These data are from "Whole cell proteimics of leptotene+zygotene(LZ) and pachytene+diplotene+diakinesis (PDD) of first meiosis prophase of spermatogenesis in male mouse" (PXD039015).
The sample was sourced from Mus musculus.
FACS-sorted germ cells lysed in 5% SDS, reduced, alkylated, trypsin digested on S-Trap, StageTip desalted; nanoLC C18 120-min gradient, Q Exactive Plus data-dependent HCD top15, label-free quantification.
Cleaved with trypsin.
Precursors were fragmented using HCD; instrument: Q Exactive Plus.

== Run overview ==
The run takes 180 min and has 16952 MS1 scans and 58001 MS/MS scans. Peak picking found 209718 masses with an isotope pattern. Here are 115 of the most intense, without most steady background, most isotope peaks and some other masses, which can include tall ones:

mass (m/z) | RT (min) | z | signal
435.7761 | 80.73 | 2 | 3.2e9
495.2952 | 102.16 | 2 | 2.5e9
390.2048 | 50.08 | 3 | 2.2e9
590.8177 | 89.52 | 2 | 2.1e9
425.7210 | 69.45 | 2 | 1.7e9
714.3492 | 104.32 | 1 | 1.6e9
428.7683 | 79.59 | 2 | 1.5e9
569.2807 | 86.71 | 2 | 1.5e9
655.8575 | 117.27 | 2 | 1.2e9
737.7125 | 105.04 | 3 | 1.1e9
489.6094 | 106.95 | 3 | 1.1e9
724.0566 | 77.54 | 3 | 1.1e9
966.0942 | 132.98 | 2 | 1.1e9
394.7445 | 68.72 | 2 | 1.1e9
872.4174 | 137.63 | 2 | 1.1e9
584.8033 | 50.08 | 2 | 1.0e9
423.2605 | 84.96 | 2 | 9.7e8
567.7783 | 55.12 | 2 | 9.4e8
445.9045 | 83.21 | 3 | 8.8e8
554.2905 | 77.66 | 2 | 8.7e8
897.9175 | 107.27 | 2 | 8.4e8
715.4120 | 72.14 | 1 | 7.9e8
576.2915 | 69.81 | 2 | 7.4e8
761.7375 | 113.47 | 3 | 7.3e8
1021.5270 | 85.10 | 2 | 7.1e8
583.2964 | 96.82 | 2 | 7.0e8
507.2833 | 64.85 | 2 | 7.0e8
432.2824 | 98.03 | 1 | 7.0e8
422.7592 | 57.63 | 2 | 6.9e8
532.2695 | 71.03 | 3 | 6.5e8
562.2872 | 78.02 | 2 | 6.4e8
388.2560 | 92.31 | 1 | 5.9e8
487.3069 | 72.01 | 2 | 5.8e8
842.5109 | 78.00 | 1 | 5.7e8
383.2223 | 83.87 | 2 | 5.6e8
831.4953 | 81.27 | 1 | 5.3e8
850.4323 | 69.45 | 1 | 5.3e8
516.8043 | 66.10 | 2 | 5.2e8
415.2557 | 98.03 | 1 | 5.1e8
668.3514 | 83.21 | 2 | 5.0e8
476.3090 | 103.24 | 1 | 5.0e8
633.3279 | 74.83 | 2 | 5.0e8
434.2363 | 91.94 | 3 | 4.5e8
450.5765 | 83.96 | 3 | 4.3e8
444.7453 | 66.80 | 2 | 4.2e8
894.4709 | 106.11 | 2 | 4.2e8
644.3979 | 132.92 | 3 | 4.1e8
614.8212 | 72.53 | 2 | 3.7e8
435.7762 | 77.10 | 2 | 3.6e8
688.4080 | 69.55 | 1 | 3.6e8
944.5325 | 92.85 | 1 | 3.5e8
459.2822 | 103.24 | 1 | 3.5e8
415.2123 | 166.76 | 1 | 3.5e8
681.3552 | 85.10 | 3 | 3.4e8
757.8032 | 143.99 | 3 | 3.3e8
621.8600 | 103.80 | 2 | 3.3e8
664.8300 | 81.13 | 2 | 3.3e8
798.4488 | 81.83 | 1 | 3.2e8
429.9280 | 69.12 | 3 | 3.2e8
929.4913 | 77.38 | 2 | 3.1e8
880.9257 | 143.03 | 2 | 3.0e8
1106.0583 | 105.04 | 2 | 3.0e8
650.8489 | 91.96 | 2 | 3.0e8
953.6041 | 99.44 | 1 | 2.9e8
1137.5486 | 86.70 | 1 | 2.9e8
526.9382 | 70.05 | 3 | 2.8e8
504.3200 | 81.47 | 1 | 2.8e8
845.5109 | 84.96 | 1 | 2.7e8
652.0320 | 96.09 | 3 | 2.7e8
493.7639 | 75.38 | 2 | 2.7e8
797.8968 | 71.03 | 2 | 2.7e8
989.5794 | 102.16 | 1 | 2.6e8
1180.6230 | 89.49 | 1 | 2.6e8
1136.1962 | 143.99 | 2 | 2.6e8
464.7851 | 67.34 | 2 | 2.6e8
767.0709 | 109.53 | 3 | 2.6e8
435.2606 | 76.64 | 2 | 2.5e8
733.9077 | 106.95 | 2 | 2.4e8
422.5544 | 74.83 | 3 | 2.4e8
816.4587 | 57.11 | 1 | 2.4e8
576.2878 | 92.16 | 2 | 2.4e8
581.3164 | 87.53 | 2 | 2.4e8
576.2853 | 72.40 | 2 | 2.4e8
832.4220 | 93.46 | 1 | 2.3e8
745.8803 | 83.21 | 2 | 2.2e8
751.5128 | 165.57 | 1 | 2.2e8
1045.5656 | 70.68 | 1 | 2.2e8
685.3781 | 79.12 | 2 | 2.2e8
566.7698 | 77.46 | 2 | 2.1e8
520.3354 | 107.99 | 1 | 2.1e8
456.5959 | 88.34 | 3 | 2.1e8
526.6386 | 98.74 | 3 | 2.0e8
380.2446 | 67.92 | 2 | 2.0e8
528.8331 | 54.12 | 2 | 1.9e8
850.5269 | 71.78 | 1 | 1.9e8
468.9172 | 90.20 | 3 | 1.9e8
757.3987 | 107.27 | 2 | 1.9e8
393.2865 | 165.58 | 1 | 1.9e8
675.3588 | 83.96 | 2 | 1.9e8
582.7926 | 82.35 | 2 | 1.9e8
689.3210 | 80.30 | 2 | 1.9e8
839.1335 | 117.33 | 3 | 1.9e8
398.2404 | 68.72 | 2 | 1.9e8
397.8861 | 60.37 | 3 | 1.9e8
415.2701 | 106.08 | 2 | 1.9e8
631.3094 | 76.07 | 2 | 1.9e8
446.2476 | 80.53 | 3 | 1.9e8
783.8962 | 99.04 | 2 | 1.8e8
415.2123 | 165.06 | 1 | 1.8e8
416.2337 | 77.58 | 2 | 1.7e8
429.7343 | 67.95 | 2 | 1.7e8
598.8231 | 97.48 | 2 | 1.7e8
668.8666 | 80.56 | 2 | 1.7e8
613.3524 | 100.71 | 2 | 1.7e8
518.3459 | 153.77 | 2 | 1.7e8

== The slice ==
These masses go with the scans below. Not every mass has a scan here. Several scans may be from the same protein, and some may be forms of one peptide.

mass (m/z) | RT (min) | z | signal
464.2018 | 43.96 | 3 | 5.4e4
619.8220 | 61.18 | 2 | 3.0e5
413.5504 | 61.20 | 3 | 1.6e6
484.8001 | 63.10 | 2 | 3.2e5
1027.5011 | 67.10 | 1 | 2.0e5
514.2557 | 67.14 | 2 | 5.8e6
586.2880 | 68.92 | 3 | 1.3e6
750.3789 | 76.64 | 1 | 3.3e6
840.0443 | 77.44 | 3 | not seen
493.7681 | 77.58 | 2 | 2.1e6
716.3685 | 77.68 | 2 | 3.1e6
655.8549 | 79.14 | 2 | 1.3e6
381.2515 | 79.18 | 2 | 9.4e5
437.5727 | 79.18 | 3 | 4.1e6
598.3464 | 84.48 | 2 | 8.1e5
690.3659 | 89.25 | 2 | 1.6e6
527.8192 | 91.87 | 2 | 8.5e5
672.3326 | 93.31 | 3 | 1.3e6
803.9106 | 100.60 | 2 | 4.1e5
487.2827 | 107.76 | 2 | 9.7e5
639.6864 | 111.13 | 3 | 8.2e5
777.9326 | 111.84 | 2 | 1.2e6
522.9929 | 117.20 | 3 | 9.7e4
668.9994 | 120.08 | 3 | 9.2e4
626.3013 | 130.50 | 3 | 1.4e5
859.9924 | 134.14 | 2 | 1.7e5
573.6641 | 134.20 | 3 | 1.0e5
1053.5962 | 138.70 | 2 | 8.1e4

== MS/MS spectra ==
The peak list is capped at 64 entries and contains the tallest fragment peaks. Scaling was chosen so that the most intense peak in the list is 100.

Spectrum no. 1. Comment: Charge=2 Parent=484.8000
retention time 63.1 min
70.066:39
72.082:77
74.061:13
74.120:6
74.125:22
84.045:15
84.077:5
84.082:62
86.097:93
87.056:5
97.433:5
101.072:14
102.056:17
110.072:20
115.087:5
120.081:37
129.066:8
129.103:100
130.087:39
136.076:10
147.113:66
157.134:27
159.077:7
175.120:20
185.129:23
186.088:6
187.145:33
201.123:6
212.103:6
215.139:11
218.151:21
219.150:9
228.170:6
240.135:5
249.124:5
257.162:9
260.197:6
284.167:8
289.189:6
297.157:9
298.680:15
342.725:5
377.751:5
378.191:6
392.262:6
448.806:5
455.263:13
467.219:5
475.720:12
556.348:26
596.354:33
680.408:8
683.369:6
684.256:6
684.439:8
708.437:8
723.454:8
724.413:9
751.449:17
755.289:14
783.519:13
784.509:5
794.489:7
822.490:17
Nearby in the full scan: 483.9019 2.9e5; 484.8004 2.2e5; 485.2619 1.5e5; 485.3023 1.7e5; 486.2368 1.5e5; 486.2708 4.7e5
Candidate sequences: {"VDRVPLAAK": "strong"}
From: Transcription initiation factor TFIID subunit 7 (Taf7, Q9R1C0)
Identified fragments:
immonium P 70.07
immonium V 72.08
immonium K-NH3 84.08
immonium L/I 86.10
y1-H2O 129.10
y1-NH3 130.09
y1 147.11
y2-NH3 201.12
y2 218.15
b5++ 284.17
y3 289.19
y7++ 377.75
b6 680.41
a7 723.45
b7 751.45
a8 794.49
b8 822.49

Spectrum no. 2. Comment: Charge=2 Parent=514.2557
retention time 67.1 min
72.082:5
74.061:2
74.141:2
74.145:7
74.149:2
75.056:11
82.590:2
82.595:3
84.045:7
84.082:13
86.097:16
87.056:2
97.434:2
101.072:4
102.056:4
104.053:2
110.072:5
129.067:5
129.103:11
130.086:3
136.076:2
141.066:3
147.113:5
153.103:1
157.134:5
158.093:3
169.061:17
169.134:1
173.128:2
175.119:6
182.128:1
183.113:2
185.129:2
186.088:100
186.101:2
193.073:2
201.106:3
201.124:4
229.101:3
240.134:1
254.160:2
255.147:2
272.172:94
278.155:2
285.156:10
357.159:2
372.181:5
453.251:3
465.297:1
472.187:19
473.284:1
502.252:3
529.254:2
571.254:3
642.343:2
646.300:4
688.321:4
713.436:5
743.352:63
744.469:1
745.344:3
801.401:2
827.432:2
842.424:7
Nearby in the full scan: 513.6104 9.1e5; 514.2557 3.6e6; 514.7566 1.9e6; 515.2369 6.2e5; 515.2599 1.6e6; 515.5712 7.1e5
Candidate sequences: {"GQVPMQDPR": "very strong"}
From: Cleavage stimulation factor subunit 2 (Cstf2, Q8BIQ5)
Identified fragments:
immonium V 72.08
immonium Q-NH3 84.05
immonium Q 101.07
immonium M 104.05
a2 158.09
b2-NH3 169.06
y1 175.12
b2 186.09
PM-CO internal 201.11
PM internal 229.10
y2-H2O 254.16
y2-NH3 255.15
y2 272.17
b3 285.16
PMQ internal 357.16
y6++ 372.18
PMQD internal 472.19
y5 646.30
y6 743.35
y7 842.42

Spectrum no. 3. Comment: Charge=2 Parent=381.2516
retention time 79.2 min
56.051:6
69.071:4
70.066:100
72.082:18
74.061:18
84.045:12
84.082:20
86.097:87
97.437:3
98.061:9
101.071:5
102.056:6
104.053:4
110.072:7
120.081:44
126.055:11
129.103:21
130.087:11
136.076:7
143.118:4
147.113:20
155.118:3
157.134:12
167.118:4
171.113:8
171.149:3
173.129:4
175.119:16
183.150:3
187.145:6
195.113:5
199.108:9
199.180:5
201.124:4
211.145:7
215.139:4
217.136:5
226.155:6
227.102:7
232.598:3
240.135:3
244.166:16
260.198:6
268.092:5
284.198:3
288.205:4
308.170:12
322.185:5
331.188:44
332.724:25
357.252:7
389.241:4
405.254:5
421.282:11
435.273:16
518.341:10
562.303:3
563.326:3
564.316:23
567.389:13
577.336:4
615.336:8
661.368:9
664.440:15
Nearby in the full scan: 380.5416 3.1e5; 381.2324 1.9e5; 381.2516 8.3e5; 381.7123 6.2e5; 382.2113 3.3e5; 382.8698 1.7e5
Candidate sequences: {"PPPLLPK": "strong", "PPPIIPK": "very weak"}
Leucine and isoleucine cannot be told apart here.
From: G2/mitotic-specific cyclin-B3 (Ccnb3, Q810T2) (or a close relative)
Identified fragments (first sequence):
immonium P 70.07
immonium K-NH3 84.08
immonium L/I 86.10
y1-H2O 129.10
y1-NH3 130.09
y1 147.11
a2 167.12
PL-CO internal 183.15
b2 195.11
PL internal 211.15
y2-H2O 226.16
y2 244.17
y5++ 284.20
y6++ 332.72
y3 357.25
b4 405.25
PPLL internal 421.28
y5 567.39
y6 664.44

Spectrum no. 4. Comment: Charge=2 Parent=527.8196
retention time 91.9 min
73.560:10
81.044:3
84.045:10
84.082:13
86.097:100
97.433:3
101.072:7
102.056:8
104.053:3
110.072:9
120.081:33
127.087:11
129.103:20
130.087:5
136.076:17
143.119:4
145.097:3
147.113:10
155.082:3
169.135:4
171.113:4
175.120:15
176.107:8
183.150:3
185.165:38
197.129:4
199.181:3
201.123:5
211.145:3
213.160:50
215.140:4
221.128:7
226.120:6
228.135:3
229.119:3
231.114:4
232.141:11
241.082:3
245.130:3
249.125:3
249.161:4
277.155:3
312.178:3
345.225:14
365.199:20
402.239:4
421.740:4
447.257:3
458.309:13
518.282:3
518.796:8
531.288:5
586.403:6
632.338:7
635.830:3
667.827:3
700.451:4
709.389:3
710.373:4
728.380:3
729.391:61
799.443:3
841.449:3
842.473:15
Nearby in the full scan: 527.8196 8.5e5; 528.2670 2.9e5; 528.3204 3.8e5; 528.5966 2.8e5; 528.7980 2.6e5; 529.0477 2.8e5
Candidate sequences: {"IVIPTENIR": "very strong"}
From: DNA polymerase alpha catalytic subunit (Pola1, P33609)
Identified fragments:
immonium E-H2O 84.05
immonium L/I 86.10
immonium E 102.06
y1 175.12
IP-CO internal 183.15
a2 185.17
IP internal 211.15
b2 213.16
NI internal 228.14
y6++ 365.20
y7++ 421.74
y4 531.29
y5 632.34
y6 729.39
y7 842.47

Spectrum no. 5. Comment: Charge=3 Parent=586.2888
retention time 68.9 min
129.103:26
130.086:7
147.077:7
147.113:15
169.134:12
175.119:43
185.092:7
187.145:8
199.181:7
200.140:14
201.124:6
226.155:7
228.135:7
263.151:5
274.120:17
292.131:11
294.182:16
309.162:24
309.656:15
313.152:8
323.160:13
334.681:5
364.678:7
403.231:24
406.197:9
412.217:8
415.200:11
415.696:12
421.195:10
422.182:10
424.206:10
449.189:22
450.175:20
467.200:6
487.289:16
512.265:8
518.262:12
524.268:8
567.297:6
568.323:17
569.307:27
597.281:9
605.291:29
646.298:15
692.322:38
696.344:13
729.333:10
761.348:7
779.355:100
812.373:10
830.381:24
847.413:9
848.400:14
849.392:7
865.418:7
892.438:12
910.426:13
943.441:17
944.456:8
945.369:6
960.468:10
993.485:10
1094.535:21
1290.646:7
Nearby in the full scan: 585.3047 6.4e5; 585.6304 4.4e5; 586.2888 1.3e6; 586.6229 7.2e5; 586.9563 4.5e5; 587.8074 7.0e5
Candidate sequences: {"QGSGHPVTTISSSDVER": "very strong"}
From: Protein mono-ADP-ribosyltransferase PARP12 (Parp12, Q8BZ20)
Identified fragments:
y1 175.12
VT internal 201.12
b6-NH3++ 274.12
b7-H2O++ 323.16
y3 403.23
b9-H2O++ 424.21
b5-H2O 449.19
b5-NH3 450.18
b5 467.20
y4 518.26
b11-H2O++ 524.27
y5 605.29
b7-NH3 646.30
y6 692.32
y7-H2O 761.35
y7 779.36
b9-H2O 847.41
b9 865.42
y8 892.44
y9 993.49
y10 1094.54
y12 1290.65

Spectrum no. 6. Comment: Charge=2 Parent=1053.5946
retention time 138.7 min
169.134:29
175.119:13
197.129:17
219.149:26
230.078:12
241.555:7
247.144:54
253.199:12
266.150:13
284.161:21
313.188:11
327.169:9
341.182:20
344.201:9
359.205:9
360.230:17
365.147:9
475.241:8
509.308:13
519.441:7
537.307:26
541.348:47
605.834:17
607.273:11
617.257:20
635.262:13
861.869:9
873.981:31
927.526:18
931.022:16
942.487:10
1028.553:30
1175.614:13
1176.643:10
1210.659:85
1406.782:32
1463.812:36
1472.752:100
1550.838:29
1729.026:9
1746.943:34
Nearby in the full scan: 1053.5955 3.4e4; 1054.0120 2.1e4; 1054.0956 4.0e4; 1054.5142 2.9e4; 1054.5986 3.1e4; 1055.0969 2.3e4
Candidate sequences: {"FVLPVSGPVPWGTEVPGVIR": "strong"}
From: Protein OSCP1 (Oscp1, Q8BHW2)
Identified fragments:
PV-CO internal 169.13
y1 175.12
PV internal 197.13
a2 219.15
b2 247.14
PVS-H2O internal 266.15
PVS internal 284.16
PVSG internal 341.18
b3 360.23
PVSGPV internal 537.31
y5 541.35
y11++ 605.83
y17++ 873.98
y9 927.53
y11 1210.66
y13 1406.78
y14 1463.81
y15 1550.84
y17 1746.94

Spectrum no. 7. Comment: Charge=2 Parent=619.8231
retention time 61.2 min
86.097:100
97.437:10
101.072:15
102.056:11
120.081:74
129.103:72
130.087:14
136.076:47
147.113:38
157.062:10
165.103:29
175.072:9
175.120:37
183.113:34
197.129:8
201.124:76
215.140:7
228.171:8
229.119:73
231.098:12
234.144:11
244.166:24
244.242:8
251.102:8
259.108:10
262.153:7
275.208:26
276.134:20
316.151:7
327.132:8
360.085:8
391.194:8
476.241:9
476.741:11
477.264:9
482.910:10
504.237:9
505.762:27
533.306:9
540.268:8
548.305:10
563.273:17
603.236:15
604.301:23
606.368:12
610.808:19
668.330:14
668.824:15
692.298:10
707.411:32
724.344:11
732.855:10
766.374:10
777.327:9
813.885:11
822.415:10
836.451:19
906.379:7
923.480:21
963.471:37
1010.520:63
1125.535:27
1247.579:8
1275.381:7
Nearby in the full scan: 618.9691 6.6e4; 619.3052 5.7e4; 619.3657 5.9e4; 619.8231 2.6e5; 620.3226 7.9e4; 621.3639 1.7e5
Candidate sequences: {"LDSSETTMVKK": "very strong"}
From: SUMO-activating enzyme subunit 1 (Sae1, Q9R1T2)
Identified fragments:
immonium L/I 86.10
immonium E 102.06
y1-H2O 129.10
y1-NH3 130.09
y1 147.11
SS-H2O internal 157.06
SS internal 175.07
a2 201.12
VK internal 228.17
b2 229.12
ET internal 231.10
y2 275.21
b3 316.15
y9++ 505.76
y10++ 563.27
y5 606.37
p-H2O++ 610.81
y6 707.41
y7 836.45
y8 923.48
y9 1010.52
y10 1125.54

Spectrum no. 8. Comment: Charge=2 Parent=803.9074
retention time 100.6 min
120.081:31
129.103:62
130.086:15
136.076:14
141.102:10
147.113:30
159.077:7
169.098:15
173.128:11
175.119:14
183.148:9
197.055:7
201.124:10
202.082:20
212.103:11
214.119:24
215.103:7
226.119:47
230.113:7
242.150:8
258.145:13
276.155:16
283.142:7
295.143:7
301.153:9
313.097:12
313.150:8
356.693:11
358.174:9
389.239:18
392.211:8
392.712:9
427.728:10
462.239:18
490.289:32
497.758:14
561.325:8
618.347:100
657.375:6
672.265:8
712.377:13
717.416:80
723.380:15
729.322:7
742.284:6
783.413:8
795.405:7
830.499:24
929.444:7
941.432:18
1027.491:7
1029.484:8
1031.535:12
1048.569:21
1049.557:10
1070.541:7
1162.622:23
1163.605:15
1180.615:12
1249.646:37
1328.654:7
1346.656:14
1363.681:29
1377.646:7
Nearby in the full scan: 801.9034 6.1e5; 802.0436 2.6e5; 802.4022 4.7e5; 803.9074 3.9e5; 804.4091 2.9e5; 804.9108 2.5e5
Candidate sequences: {"GSVNSNW[Dioxidation]IVGATLEK": "strong"}
From: Mitochondrial import receptor subunit TOM40 homolog (Tomm40, Q9QYA2)
Identified fragments:
y1-H2O 129.10
y1-NH3 130.09
y1 147.11
NS internal 202.08
GAT-H2O internal 212.10
VN internal 214.12
b3-H2O 226.12
GAT internal 230.11
y2-H2O 258.15
y2 276.16
SVN-H2O internal 283.14
SVN internal 301.15
b4 358.17
y3 389.24
y4 490.29
y5 561.33
y6 618.35
y7 717.42
y8 830.50
y9-NH3 1031.54
y9 1048.57
y10 1162.62
y11 1249.65
y12-NH3 1346.66
y12 1363.68

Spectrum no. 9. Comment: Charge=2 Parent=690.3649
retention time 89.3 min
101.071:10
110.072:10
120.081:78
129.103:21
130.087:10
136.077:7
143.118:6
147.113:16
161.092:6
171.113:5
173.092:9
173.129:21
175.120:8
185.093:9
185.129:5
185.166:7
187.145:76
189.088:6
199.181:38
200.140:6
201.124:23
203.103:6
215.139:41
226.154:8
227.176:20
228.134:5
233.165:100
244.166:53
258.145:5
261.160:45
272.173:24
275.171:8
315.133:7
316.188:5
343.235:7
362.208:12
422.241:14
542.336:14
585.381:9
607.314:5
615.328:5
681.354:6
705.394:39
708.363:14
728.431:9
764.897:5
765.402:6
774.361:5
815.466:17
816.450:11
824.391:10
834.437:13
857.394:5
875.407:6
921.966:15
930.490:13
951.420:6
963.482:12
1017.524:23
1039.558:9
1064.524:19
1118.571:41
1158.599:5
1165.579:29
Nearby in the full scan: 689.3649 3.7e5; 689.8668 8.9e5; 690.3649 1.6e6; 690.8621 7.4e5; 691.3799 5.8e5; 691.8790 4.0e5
Candidate sequences: {"TLTTEEPSVFQK": "strong"}
From: G2/mitotic-specific cyclin-B3 (Ccnb3, Q810T2)
Identified fragments:
immonium Q 101.07
immonium F 120.08
y1-H2O 129.10
y1-NH3 130.09
y1 147.11
a2 187.15
b2 215.14
y2-NH3 258.15
y2 275.17
b3 316.19
y3 422.24
p-H2O++ 681.35
y6 705.39
y7 834.44
y8 963.48
y9 1064.52
y10 1165.58
Likely interfering peptide: FLTSDSSVAQVPK (2+, m/z 689.86): y2 244.17, b2 261.16, y3 343.24, b3 362.21, y7 728.43, y8 815.47, y9 930.49, y10 1017.52, y11 1118.57

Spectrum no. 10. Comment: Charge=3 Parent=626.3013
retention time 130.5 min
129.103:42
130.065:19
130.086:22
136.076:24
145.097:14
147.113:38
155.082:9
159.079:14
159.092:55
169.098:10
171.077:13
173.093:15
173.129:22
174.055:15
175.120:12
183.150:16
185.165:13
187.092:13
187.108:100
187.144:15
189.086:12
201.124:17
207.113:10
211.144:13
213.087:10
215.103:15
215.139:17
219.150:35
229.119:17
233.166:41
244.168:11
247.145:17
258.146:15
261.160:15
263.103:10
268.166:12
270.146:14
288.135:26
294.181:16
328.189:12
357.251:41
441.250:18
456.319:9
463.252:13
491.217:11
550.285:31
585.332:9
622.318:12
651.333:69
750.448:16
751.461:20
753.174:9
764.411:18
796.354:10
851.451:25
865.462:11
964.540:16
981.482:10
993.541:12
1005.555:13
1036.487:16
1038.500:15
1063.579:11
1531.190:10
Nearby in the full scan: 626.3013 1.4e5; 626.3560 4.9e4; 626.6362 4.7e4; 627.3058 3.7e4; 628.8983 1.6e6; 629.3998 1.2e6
Candidate sequences: {"ASFLDDFTESLTSSTQK": "very strong"}
From: Centromere protein C (Cenpc, P49452)
Identified fragments:
y1-H2O 129.10
y1-NH3 130.09
y1 147.11
b2 159.08
y2-NH3 258.15
b3-H2O 288.14
y4 463.25
FLDD internal 491.22
y5 550.29
y6 651.33
y7 764.41
b7 796.35
y8 851.45

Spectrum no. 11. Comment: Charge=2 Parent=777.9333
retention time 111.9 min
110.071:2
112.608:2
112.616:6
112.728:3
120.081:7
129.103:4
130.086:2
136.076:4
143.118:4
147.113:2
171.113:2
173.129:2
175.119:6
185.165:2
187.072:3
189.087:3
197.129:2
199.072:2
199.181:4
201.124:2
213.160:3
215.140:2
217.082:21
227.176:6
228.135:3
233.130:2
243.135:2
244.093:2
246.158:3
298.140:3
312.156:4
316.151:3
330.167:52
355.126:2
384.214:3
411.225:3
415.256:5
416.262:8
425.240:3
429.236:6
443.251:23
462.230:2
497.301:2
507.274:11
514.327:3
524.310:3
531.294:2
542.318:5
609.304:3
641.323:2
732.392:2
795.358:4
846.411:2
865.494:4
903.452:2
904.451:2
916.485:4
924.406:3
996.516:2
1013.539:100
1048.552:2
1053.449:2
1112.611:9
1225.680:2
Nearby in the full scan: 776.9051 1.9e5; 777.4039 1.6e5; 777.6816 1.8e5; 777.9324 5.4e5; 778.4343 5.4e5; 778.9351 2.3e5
Candidate sequences: {"SELLVPGSQLDLGAR": "very strong"}
From: Processing of 1, ribonuclease P/MRP family, (S. cerevisiae) (Pop1, Q8K205)
Identified fragments:
LG-CO internal 143.12
LG internal 171.11
y1 175.12
LV-CO internal 185.17
a2 189.09
VP internal 197.13
b2-H2O 199.07
LL-CO internal 199.18
LV internal 213.16
EL-CO internal 215.14
b2 217.08
LL internal 227.18
EL internal 243.14
y2 246.16
b3-H2O 312.16
b3 330.17
a4 415.26
y4 416.26
b4-H2O 425.24
b4 443.25
y10++ 507.27
a5 514.33
b5-H2O 524.31
y5 531.29
b5 542.32
y9 916.49
y10-NH3 996.52
y10 1013.54
y11 1112.61

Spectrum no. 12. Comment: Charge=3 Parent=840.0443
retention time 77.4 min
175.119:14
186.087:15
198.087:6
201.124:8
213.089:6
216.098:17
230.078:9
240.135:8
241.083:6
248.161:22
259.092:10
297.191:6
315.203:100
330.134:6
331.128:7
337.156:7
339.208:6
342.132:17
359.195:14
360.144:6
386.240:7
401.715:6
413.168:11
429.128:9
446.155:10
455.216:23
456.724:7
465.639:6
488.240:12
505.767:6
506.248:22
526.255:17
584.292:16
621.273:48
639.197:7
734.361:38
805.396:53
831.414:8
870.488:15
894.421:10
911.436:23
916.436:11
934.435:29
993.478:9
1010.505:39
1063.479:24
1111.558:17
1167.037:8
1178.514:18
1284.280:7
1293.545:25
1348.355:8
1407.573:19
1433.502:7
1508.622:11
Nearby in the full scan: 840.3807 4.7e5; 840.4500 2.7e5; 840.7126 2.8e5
Candidate sequences: {"ANGNARPETVTNDDEEALDEETK": "very strong"}
From: RNA-binding protein 25 (Rbm25, B2RY56)
Identified fragments:
b2 186.09
TN-H2O internal 198.09
TV internal 201.12
TN internal 216.10
ND internal 230.08
EE-H2O internal 241.08
y2 248.16
EE internal 259.09
TND internal 331.13
EET-H2O internal 342.13
y3-H2O 359.20
EET internal 360.14
TNDD internal 446.16
y4-H2O 488.24
y4 506.25
b6 584.29
y5 621.27
y6 734.36
y7 805.40
b9-NH3 894.42
b9 911.44
y8-H2O 916.44
y8 934.44
b10-NH3 993.48
b10 1010.51
y9 1063.48
b11 1111.56
y21++ 1167.04
y10 1178.51
y11 1293.55
y12 1407.57
y13 1508.62

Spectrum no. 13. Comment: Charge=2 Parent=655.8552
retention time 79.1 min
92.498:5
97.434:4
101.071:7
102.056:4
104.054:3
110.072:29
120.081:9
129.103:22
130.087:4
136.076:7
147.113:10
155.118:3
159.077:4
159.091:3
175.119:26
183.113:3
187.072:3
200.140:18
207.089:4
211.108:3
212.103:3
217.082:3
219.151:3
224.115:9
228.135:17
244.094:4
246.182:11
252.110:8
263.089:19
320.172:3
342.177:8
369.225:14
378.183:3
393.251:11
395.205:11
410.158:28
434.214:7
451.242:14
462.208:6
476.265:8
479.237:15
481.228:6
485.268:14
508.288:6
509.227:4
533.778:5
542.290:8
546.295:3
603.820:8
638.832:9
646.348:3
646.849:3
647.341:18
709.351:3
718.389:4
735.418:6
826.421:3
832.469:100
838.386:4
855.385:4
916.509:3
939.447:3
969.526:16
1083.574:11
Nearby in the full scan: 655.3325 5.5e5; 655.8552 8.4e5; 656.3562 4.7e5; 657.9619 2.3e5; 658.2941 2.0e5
Candidate sequences: {"NLNHPNIIGYR": "very strong"}
From: Lymphokine-activated killer T-cell-originated protein kinase (Pbk, Q9JJ78)
Identified fragments:
immonium H 110.07
immonium Y 136.08
y1 175.12
a2 200.14
b2-NH3 211.11
PN internal 212.10
NH-CO internal 224.12
b2 228.14
NH internal 252.11
y2-H2O 320.17
b3 342.18
y3 395.21
a4 451.24
b4-NH3 462.21
b4 479.24
y8++ 485.27
y4 508.29
y9-NH3++ 533.78
y9++ 542.29
p-H2O++ 646.85
p-NH3++ 647.34
y6-NH3 718.39
y6 735.42
y7 832.47
b8 916.51
y8 969.53
y9 1083.57

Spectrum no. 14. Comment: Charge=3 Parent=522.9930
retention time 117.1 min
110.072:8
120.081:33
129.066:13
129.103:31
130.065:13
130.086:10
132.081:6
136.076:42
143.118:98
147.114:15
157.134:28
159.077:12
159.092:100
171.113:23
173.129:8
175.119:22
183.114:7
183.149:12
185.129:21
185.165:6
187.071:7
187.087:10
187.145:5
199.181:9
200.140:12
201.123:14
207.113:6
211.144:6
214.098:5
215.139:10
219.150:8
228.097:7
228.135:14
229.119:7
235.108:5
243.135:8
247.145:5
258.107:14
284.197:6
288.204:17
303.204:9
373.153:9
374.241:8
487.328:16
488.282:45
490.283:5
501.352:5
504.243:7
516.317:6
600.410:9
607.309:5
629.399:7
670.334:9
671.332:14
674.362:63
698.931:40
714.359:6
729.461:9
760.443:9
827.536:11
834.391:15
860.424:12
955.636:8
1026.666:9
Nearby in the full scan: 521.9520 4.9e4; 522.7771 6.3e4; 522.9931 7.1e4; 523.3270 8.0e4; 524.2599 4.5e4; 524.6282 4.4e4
Candidate sequences: {"GLGAEIAKNLILAGVK": "very strong"}
From: SUMO-activating enzyme subunit 1 (Sae1, Q9R1T2)
Identified fragments:
y1-H2O 129.10
y1-NH3 130.09
a2 143.12
y1 147.11
b2 171.11
a3 200.14
b3 228.14
GAE internal 258.11
y3 303.20
y4 374.24
y5 487.33
y6 600.41
y14++ 698.93
y8 827.54
y9 955.64
y10 1026.67

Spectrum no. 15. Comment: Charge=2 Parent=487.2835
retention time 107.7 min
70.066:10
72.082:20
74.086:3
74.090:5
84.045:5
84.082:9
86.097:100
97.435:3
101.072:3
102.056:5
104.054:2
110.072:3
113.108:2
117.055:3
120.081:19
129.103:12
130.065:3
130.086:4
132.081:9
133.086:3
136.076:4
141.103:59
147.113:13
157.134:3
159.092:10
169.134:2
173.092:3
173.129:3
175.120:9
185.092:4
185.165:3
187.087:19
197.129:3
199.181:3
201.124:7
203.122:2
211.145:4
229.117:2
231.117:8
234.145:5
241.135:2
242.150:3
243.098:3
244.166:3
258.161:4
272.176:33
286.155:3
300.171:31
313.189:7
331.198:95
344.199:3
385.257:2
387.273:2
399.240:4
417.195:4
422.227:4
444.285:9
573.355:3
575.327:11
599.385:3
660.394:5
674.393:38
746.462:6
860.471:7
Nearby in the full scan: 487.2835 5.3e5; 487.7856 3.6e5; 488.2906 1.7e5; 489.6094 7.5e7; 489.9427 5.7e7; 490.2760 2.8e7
Candidate sequences: {"LWVMIPSK": "very strong"}
From: Centromere protein C (Cenpc, P49452)
Identified fragments:
immonium P 70.07
immonium V 72.08
immonium K-NH3 84.08
immonium L/I 86.10
immonium M 104.05
y1-H2O 129.10
y1-NH3 130.09
y1 147.11
immonium W 159.09
PS internal 185.09
VM-CO internal 203.12
IP internal 211.15
VM internal 231.12
y2 234.15
WV-CO internal 258.16
a2 272.18
WV internal 286.16
b2 300.17
y3-H2O 313.19
y3 331.20
VMI internal 344.20
b3 399.24
WVM internal 417.20
y7-NH3++ 422.23
y4 444.29
y5 575.33
y6 674.39
y7 860.47

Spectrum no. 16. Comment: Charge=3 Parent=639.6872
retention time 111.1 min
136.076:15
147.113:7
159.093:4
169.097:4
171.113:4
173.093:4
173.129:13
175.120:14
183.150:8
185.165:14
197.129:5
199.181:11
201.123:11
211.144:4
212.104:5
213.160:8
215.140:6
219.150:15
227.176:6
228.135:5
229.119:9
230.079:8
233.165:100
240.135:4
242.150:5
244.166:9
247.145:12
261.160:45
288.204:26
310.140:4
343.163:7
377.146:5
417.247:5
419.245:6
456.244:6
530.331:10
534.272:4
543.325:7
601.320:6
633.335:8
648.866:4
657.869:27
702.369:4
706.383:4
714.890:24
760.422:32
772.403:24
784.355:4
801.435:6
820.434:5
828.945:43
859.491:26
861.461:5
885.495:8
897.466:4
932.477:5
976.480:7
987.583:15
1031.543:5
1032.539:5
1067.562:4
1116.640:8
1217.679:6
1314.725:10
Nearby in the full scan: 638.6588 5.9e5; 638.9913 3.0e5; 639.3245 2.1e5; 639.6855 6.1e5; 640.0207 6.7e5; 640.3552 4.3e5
Candidate sequences: {"FLIDNPTEKVTEIELR": "very strong"}
From: Cleavage and polyadenylation specificity factor subunit 2 (Cpsf2, O35218)
Identified fragments:
VT-CO internal 173.13
y1 175.12
LI-CO internal 199.18
VT internal 201.12
NP internal 212.10
LI internal 227.18
ID internal 229.12
DN internal 230.08
a2 233.17
b2 261.16
y2 288.20
IDN internal 343.16
y3 417.25
LIDN internal 456.24
y4 530.33
y11-H2O++ 648.87
y11++ 657.87
y12-NH3++ 706.38
y12++ 714.89
y6 760.42
y13++ 772.40
y14-NH3++ 820.43
y14++ 828.95
y7 859.49
y15++ 885.50
y8 987.58
y10 1217.68
y11 1314.73

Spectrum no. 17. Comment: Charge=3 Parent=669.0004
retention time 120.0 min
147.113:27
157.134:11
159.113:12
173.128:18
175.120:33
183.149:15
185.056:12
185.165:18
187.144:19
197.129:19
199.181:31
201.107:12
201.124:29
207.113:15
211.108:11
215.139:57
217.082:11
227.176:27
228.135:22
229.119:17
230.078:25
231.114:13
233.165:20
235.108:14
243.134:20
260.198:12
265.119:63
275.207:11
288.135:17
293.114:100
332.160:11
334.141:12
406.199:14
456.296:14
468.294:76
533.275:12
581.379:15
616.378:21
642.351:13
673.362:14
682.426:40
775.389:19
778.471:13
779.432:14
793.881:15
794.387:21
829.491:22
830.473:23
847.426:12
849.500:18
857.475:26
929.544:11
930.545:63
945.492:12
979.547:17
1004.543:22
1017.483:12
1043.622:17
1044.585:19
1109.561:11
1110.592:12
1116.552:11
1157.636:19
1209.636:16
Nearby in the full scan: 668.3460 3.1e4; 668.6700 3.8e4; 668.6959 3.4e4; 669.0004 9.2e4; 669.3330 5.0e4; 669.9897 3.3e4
Relative to scan 10, this peptide measures about 128.10 Da heavier. Recurring here: scan 10's y1. Shifted by that mass: scan 10's y6 to 779.43 (y7 here), y8 to 979.55 (y9 here).
Candidate sequences: {"ASFLDDFTESLTSSTQKK": "strong"}
From: Centromere protein C (Cenpc, P49452)
Identified fragments:
y1 147.11
y2 275.21
b3-H2O 288.14
y7 779.43
y14++ 793.88
y14++ isotope 794.39
y9 979.55
y11 1209.64

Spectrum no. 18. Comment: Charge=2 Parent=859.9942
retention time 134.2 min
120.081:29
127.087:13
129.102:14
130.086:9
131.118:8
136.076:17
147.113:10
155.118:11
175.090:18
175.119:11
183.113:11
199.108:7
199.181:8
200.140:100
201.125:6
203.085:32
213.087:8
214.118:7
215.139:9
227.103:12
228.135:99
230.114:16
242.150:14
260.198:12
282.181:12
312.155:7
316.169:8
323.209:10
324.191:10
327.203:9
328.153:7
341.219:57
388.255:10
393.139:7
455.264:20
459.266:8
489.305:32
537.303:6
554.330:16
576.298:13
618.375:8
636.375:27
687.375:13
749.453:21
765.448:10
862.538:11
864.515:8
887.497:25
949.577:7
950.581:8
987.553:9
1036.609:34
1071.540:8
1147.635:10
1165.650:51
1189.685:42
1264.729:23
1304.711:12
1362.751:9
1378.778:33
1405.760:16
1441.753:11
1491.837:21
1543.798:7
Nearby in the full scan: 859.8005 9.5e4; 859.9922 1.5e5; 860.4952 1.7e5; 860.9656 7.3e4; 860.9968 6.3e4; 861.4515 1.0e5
Candidate sequences: {"NLLNVESSLLFTQIK": "very strong"}
From: Centromere protein C (Cenpc, P49452)
Identified fragments:
immonium F 120.08
y1-H2O 129.10
y1-NH3 130.09
y1 147.11
SL-H2O internal 183.11
a2 200.14
SL internal 201.13
NV internal 214.12
b2 228.14
TQ internal 230.11
QI internal 242.15
y2 260.20
b3-H2O 323.21
b3-NH3 324.19
LNV internal 327.20
b3 341.22
y3 388.26
b4 455.26
y4 489.31
b5-NH3 537.30
b5 554.33
y5 636.38
y6 749.45
y7 862.54
y8 949.58
y8 isotope 950.58
y9 1036.61
y10-H2O 1147.64
y10 1165.65
y11 1264.73
y12 1378.78
b13-H2O 1441.75
y13 1491.84

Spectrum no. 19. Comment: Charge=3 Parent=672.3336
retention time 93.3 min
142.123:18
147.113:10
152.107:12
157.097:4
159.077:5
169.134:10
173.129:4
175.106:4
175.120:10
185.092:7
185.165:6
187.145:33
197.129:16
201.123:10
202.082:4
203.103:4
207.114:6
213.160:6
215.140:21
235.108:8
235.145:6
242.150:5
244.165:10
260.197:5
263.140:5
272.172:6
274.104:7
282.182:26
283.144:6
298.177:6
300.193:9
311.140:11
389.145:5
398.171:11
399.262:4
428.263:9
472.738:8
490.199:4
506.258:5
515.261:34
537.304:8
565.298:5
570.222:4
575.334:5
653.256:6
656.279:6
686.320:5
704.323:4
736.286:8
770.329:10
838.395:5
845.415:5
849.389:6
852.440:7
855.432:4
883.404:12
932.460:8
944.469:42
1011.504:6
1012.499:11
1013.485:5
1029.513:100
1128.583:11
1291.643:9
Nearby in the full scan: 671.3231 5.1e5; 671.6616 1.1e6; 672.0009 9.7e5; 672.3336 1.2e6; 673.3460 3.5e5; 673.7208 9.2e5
Candidate sequences: {"LTTGDSFYVPSGNHYNIK as its M+2 isotope": "very strong"}
From: Centromere protein C (Cenpc, P49452)
Identified fragments:
y1 147.11
PS-CO internal 157.10
TG internal 159.08
TT-CO internal 175.11
PS internal 185.09
a2 187.15
b2-H2O 197.13
TT internal 203.10
SF-CO internal 207.11
b2 215.14
SF internal 235.11
YV-CO internal 235.15
y2 260.20
YV internal 263.14
TGD internal 274.10
FY-CO internal 283.14
b3-H2O 298.18
FY internal 311.14
SFY internal 398.17
y9-H2O++ 506.26
y9++ 515.26
y4 537.30
PSGNHY internal 656.28
b7-H2O 704.32
y8 932.46
y9-H2O 1011.50
y9-H2O isotope 1012.50
y9 1029.51
y10 1128.58
y11 1291.64

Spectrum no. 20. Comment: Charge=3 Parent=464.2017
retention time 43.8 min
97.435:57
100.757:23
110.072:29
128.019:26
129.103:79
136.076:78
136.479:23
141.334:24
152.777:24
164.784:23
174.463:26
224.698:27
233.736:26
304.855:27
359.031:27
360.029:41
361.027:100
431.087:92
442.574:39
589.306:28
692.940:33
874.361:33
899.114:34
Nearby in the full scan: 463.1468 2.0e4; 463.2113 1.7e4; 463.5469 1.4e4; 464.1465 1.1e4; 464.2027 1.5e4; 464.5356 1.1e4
Candidate sequences: {"DSGGTVSGHDDTSR": "weak"}
From: Centromere protein C (Cenpc, P49452), if the peptide is right
Identified fragments:
immonium H 110.07
y8 874.36

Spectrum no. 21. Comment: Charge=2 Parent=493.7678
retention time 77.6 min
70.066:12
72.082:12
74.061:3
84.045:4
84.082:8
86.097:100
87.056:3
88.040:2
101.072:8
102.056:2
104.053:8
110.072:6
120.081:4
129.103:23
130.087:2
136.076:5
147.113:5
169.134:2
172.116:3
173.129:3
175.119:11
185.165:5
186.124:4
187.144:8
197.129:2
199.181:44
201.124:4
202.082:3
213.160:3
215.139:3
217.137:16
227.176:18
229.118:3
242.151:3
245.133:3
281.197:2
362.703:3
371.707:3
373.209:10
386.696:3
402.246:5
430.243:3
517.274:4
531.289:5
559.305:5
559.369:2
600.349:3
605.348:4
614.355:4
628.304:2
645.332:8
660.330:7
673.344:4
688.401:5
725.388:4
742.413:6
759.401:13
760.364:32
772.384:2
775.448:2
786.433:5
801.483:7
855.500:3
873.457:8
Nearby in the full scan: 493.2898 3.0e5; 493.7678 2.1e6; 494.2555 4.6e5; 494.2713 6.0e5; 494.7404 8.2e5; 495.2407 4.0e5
Candidate sequences: {"LLDQDLNR": "very strong"}
From: Processing of 1, ribonuclease P/MRP family, (S. cerevisiae) (Pop1, Q8K205)
Identified fragments:
immonium Q-NH3 84.05
immonium L/I 86.10
immonium N 87.06
immonium D 88.04
immonium Q 101.07
y1 175.12
a2 199.18
LD-CO internal 201.12
b2 227.18
LD internal 229.12
y3 402.25
y4 517.27
y5-NH3 628.30
y5 645.33
y6 760.36
Likely interfering peptide: ILVETPSAR (2+, m/z 493.29): y4 430.24, y5 531.29, y6 660.33, y7 759.40

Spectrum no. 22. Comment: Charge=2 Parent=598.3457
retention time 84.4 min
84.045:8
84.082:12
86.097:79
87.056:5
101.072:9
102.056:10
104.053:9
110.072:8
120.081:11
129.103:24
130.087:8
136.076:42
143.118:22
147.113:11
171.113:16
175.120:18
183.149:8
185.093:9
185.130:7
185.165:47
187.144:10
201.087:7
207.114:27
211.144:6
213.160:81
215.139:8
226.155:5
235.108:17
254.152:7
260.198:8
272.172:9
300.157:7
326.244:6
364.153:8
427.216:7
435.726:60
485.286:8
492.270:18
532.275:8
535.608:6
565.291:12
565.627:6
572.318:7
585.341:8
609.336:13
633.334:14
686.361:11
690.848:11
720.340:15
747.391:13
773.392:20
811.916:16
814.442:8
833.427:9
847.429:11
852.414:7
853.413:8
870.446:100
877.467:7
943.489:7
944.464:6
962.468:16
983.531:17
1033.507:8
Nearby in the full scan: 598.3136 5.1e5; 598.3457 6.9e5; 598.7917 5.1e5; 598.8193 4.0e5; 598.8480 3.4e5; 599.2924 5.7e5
Candidate sequences: {"LVLPSNSPNVR": "very strong"}
From: Centromere protein C (Cenpc, P49452)
Identified fragments:
immonium L/I 86.10
immonium N 87.06
y1 175.12
LP-CO internal 183.15
PS internal 185.09
a2 185.17
LP internal 211.14
b2 213.16
b3 326.24
y8-NH3++ 427.22
y8++ 435.73
y4 485.29
y9++ 492.27
y5 572.32
y6 686.36
y7 773.39
y8-NH3 853.41
y8 870.45
y9 983.53

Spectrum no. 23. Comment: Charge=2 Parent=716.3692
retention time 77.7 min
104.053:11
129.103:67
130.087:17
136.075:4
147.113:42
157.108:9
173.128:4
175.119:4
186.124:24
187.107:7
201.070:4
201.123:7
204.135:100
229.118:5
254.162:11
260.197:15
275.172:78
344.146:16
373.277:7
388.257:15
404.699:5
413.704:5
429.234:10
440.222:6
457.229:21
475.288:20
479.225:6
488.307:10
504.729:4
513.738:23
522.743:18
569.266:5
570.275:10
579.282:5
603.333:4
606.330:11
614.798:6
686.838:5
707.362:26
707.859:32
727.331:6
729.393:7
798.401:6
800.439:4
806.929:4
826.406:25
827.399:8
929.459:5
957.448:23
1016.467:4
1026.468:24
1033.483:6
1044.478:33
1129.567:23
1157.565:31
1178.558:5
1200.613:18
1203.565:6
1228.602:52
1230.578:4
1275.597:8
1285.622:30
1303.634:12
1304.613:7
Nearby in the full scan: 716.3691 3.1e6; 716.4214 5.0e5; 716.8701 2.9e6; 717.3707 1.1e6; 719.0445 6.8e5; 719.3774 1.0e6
Candidate sequences: {"RPGEEGTVMSLAGK": "very strong"}
From: Mitochondrial import receptor subunit TOM40 homolog (Tomm40, Q9QYA2)
Identified fragments:
immonium M 104.05
y1-H2O 129.10
y1-NH3 130.09
y1 147.11
TV-CO internal 173.13
y2-H2O 186.12
y2-NH3 187.11
TV internal 201.12
y2 204.14
b2 254.16
y3 275.17
y4 388.26
b8-H2O++ 404.70
b8++ 413.70
b4 440.22
y5 475.29
b9++ 479.23
b10-H2O++ 513.74
b10++ 522.74
b5 569.27
b11-H2O++ 570.28
b11++ 579.28
y6 606.33
b12++ 614.80
p-H2O++ 707.36
p-NH3++ 707.86
b7 727.33
b8 826.41
b9 957.45
b10-H2O 1026.47
b10 1044.48
a11 1129.57
b11 1157.57
a12 1200.61
b12 1228.60
b13 1285.62

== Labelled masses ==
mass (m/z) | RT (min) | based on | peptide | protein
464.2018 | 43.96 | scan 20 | DSGGTVSGHDDTSR (uncertain) | Cenpc, if the peptide is right
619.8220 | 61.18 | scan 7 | LDSSETTMVKK | Sae1
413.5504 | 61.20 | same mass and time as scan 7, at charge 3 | LDSSETTMVKK | Sae1
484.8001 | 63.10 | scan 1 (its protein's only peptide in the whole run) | VDRVPLAAK | Taf7 (rests on one peptide)
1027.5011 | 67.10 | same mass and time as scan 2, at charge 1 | GQVPMQDPR | Cstf2
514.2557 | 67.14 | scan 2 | GQVPMQDPR | Cstf2
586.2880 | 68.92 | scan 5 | QGSGHPVTTISSSDVER | Parp12
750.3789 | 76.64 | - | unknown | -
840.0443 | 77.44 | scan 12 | ANGNARPETVTNDDEEALDEETK | Rbm25
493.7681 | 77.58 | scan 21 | LLDQDLNR | Pop1
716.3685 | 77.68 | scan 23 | RPGEEGTVMSLAGK | Tomm40
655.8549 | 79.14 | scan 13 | NLNHPNIIGYR | Pbk
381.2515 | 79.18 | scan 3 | PPPLLPK | Ccnb3 (or a close relative)
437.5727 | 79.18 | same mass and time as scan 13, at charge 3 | NLNHPNIIGYR | Pbk
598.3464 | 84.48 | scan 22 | LVLPSNSPNVR | Cenpc
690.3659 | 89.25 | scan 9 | TLTTEEPSVFQK | Ccnb3
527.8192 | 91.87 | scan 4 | IVIPTENIR | Pola1
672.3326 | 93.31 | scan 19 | LTTGDSFYVPSGNHYNIK as its M+2 isotope | Cenpc
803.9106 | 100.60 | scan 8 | GSVNSNW[Dioxidation]IVGATLEK | Tomm40
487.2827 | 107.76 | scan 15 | LWVMIPSK | Cenpc
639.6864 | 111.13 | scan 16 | FLIDNPTEKVTEIELR | Cpsf2
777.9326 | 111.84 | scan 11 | SELLVPGSQLDLGAR | Pop1
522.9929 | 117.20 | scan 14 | GLGAEIAKNLILAGVK | Sae1
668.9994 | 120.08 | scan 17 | ASFLDDFTESLTSSTQKK | Cenpc
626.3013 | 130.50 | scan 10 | ASFLDDFTESLTSSTQK | Cenpc
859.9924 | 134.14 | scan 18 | NLLNVESSLLFTQIK | Cenpc
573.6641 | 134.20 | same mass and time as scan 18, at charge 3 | NLLNVESSLLFTQIK | Cenpc
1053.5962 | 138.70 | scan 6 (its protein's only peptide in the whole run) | FVLPVSGPVPWGTEVPGVIR | Oscp1 (rests on one peptide)

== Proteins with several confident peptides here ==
- Scans 3 and 9: 2 peptides of G2/mitotic-specific cyclin-B3 (Ccnb3, Q810T2). These scans cover residues 2-8 and 126-137 of its 1396 residues. 1 of the peptides could also come from a close relative.
- Scans 7 and 14: 2 peptides of SUMO-activating enzyme subunit 1 (Sae1, Q9R1T2). These scans cover residues 50-65 and 203-213 of its 350 residues.
- Scans 8 and 23: 2 peptides of Mitochondrial import receptor subunit TOM40 homolog (Tomm40, Q9QYA2). These scans cover residues 240-253 and 316-330 of its 361 residues.
- Scans 10, 15, 17, 18, 19 and 22: 6 peptides of Centromere protein C (Cenpc, P49452). These scans cover residues 47-64, 285-292, 693-703 and 873-905 of its 906 residues. Scan 20 may belong here too.
- Scans 11 and 21: 2 peptides of Processing of 1, ribonuclease P/MRP family, (S. cerevisiae) (Pop1, Q8K205). These scans cover residues 597-604 and 607-621 of its 1045 residues.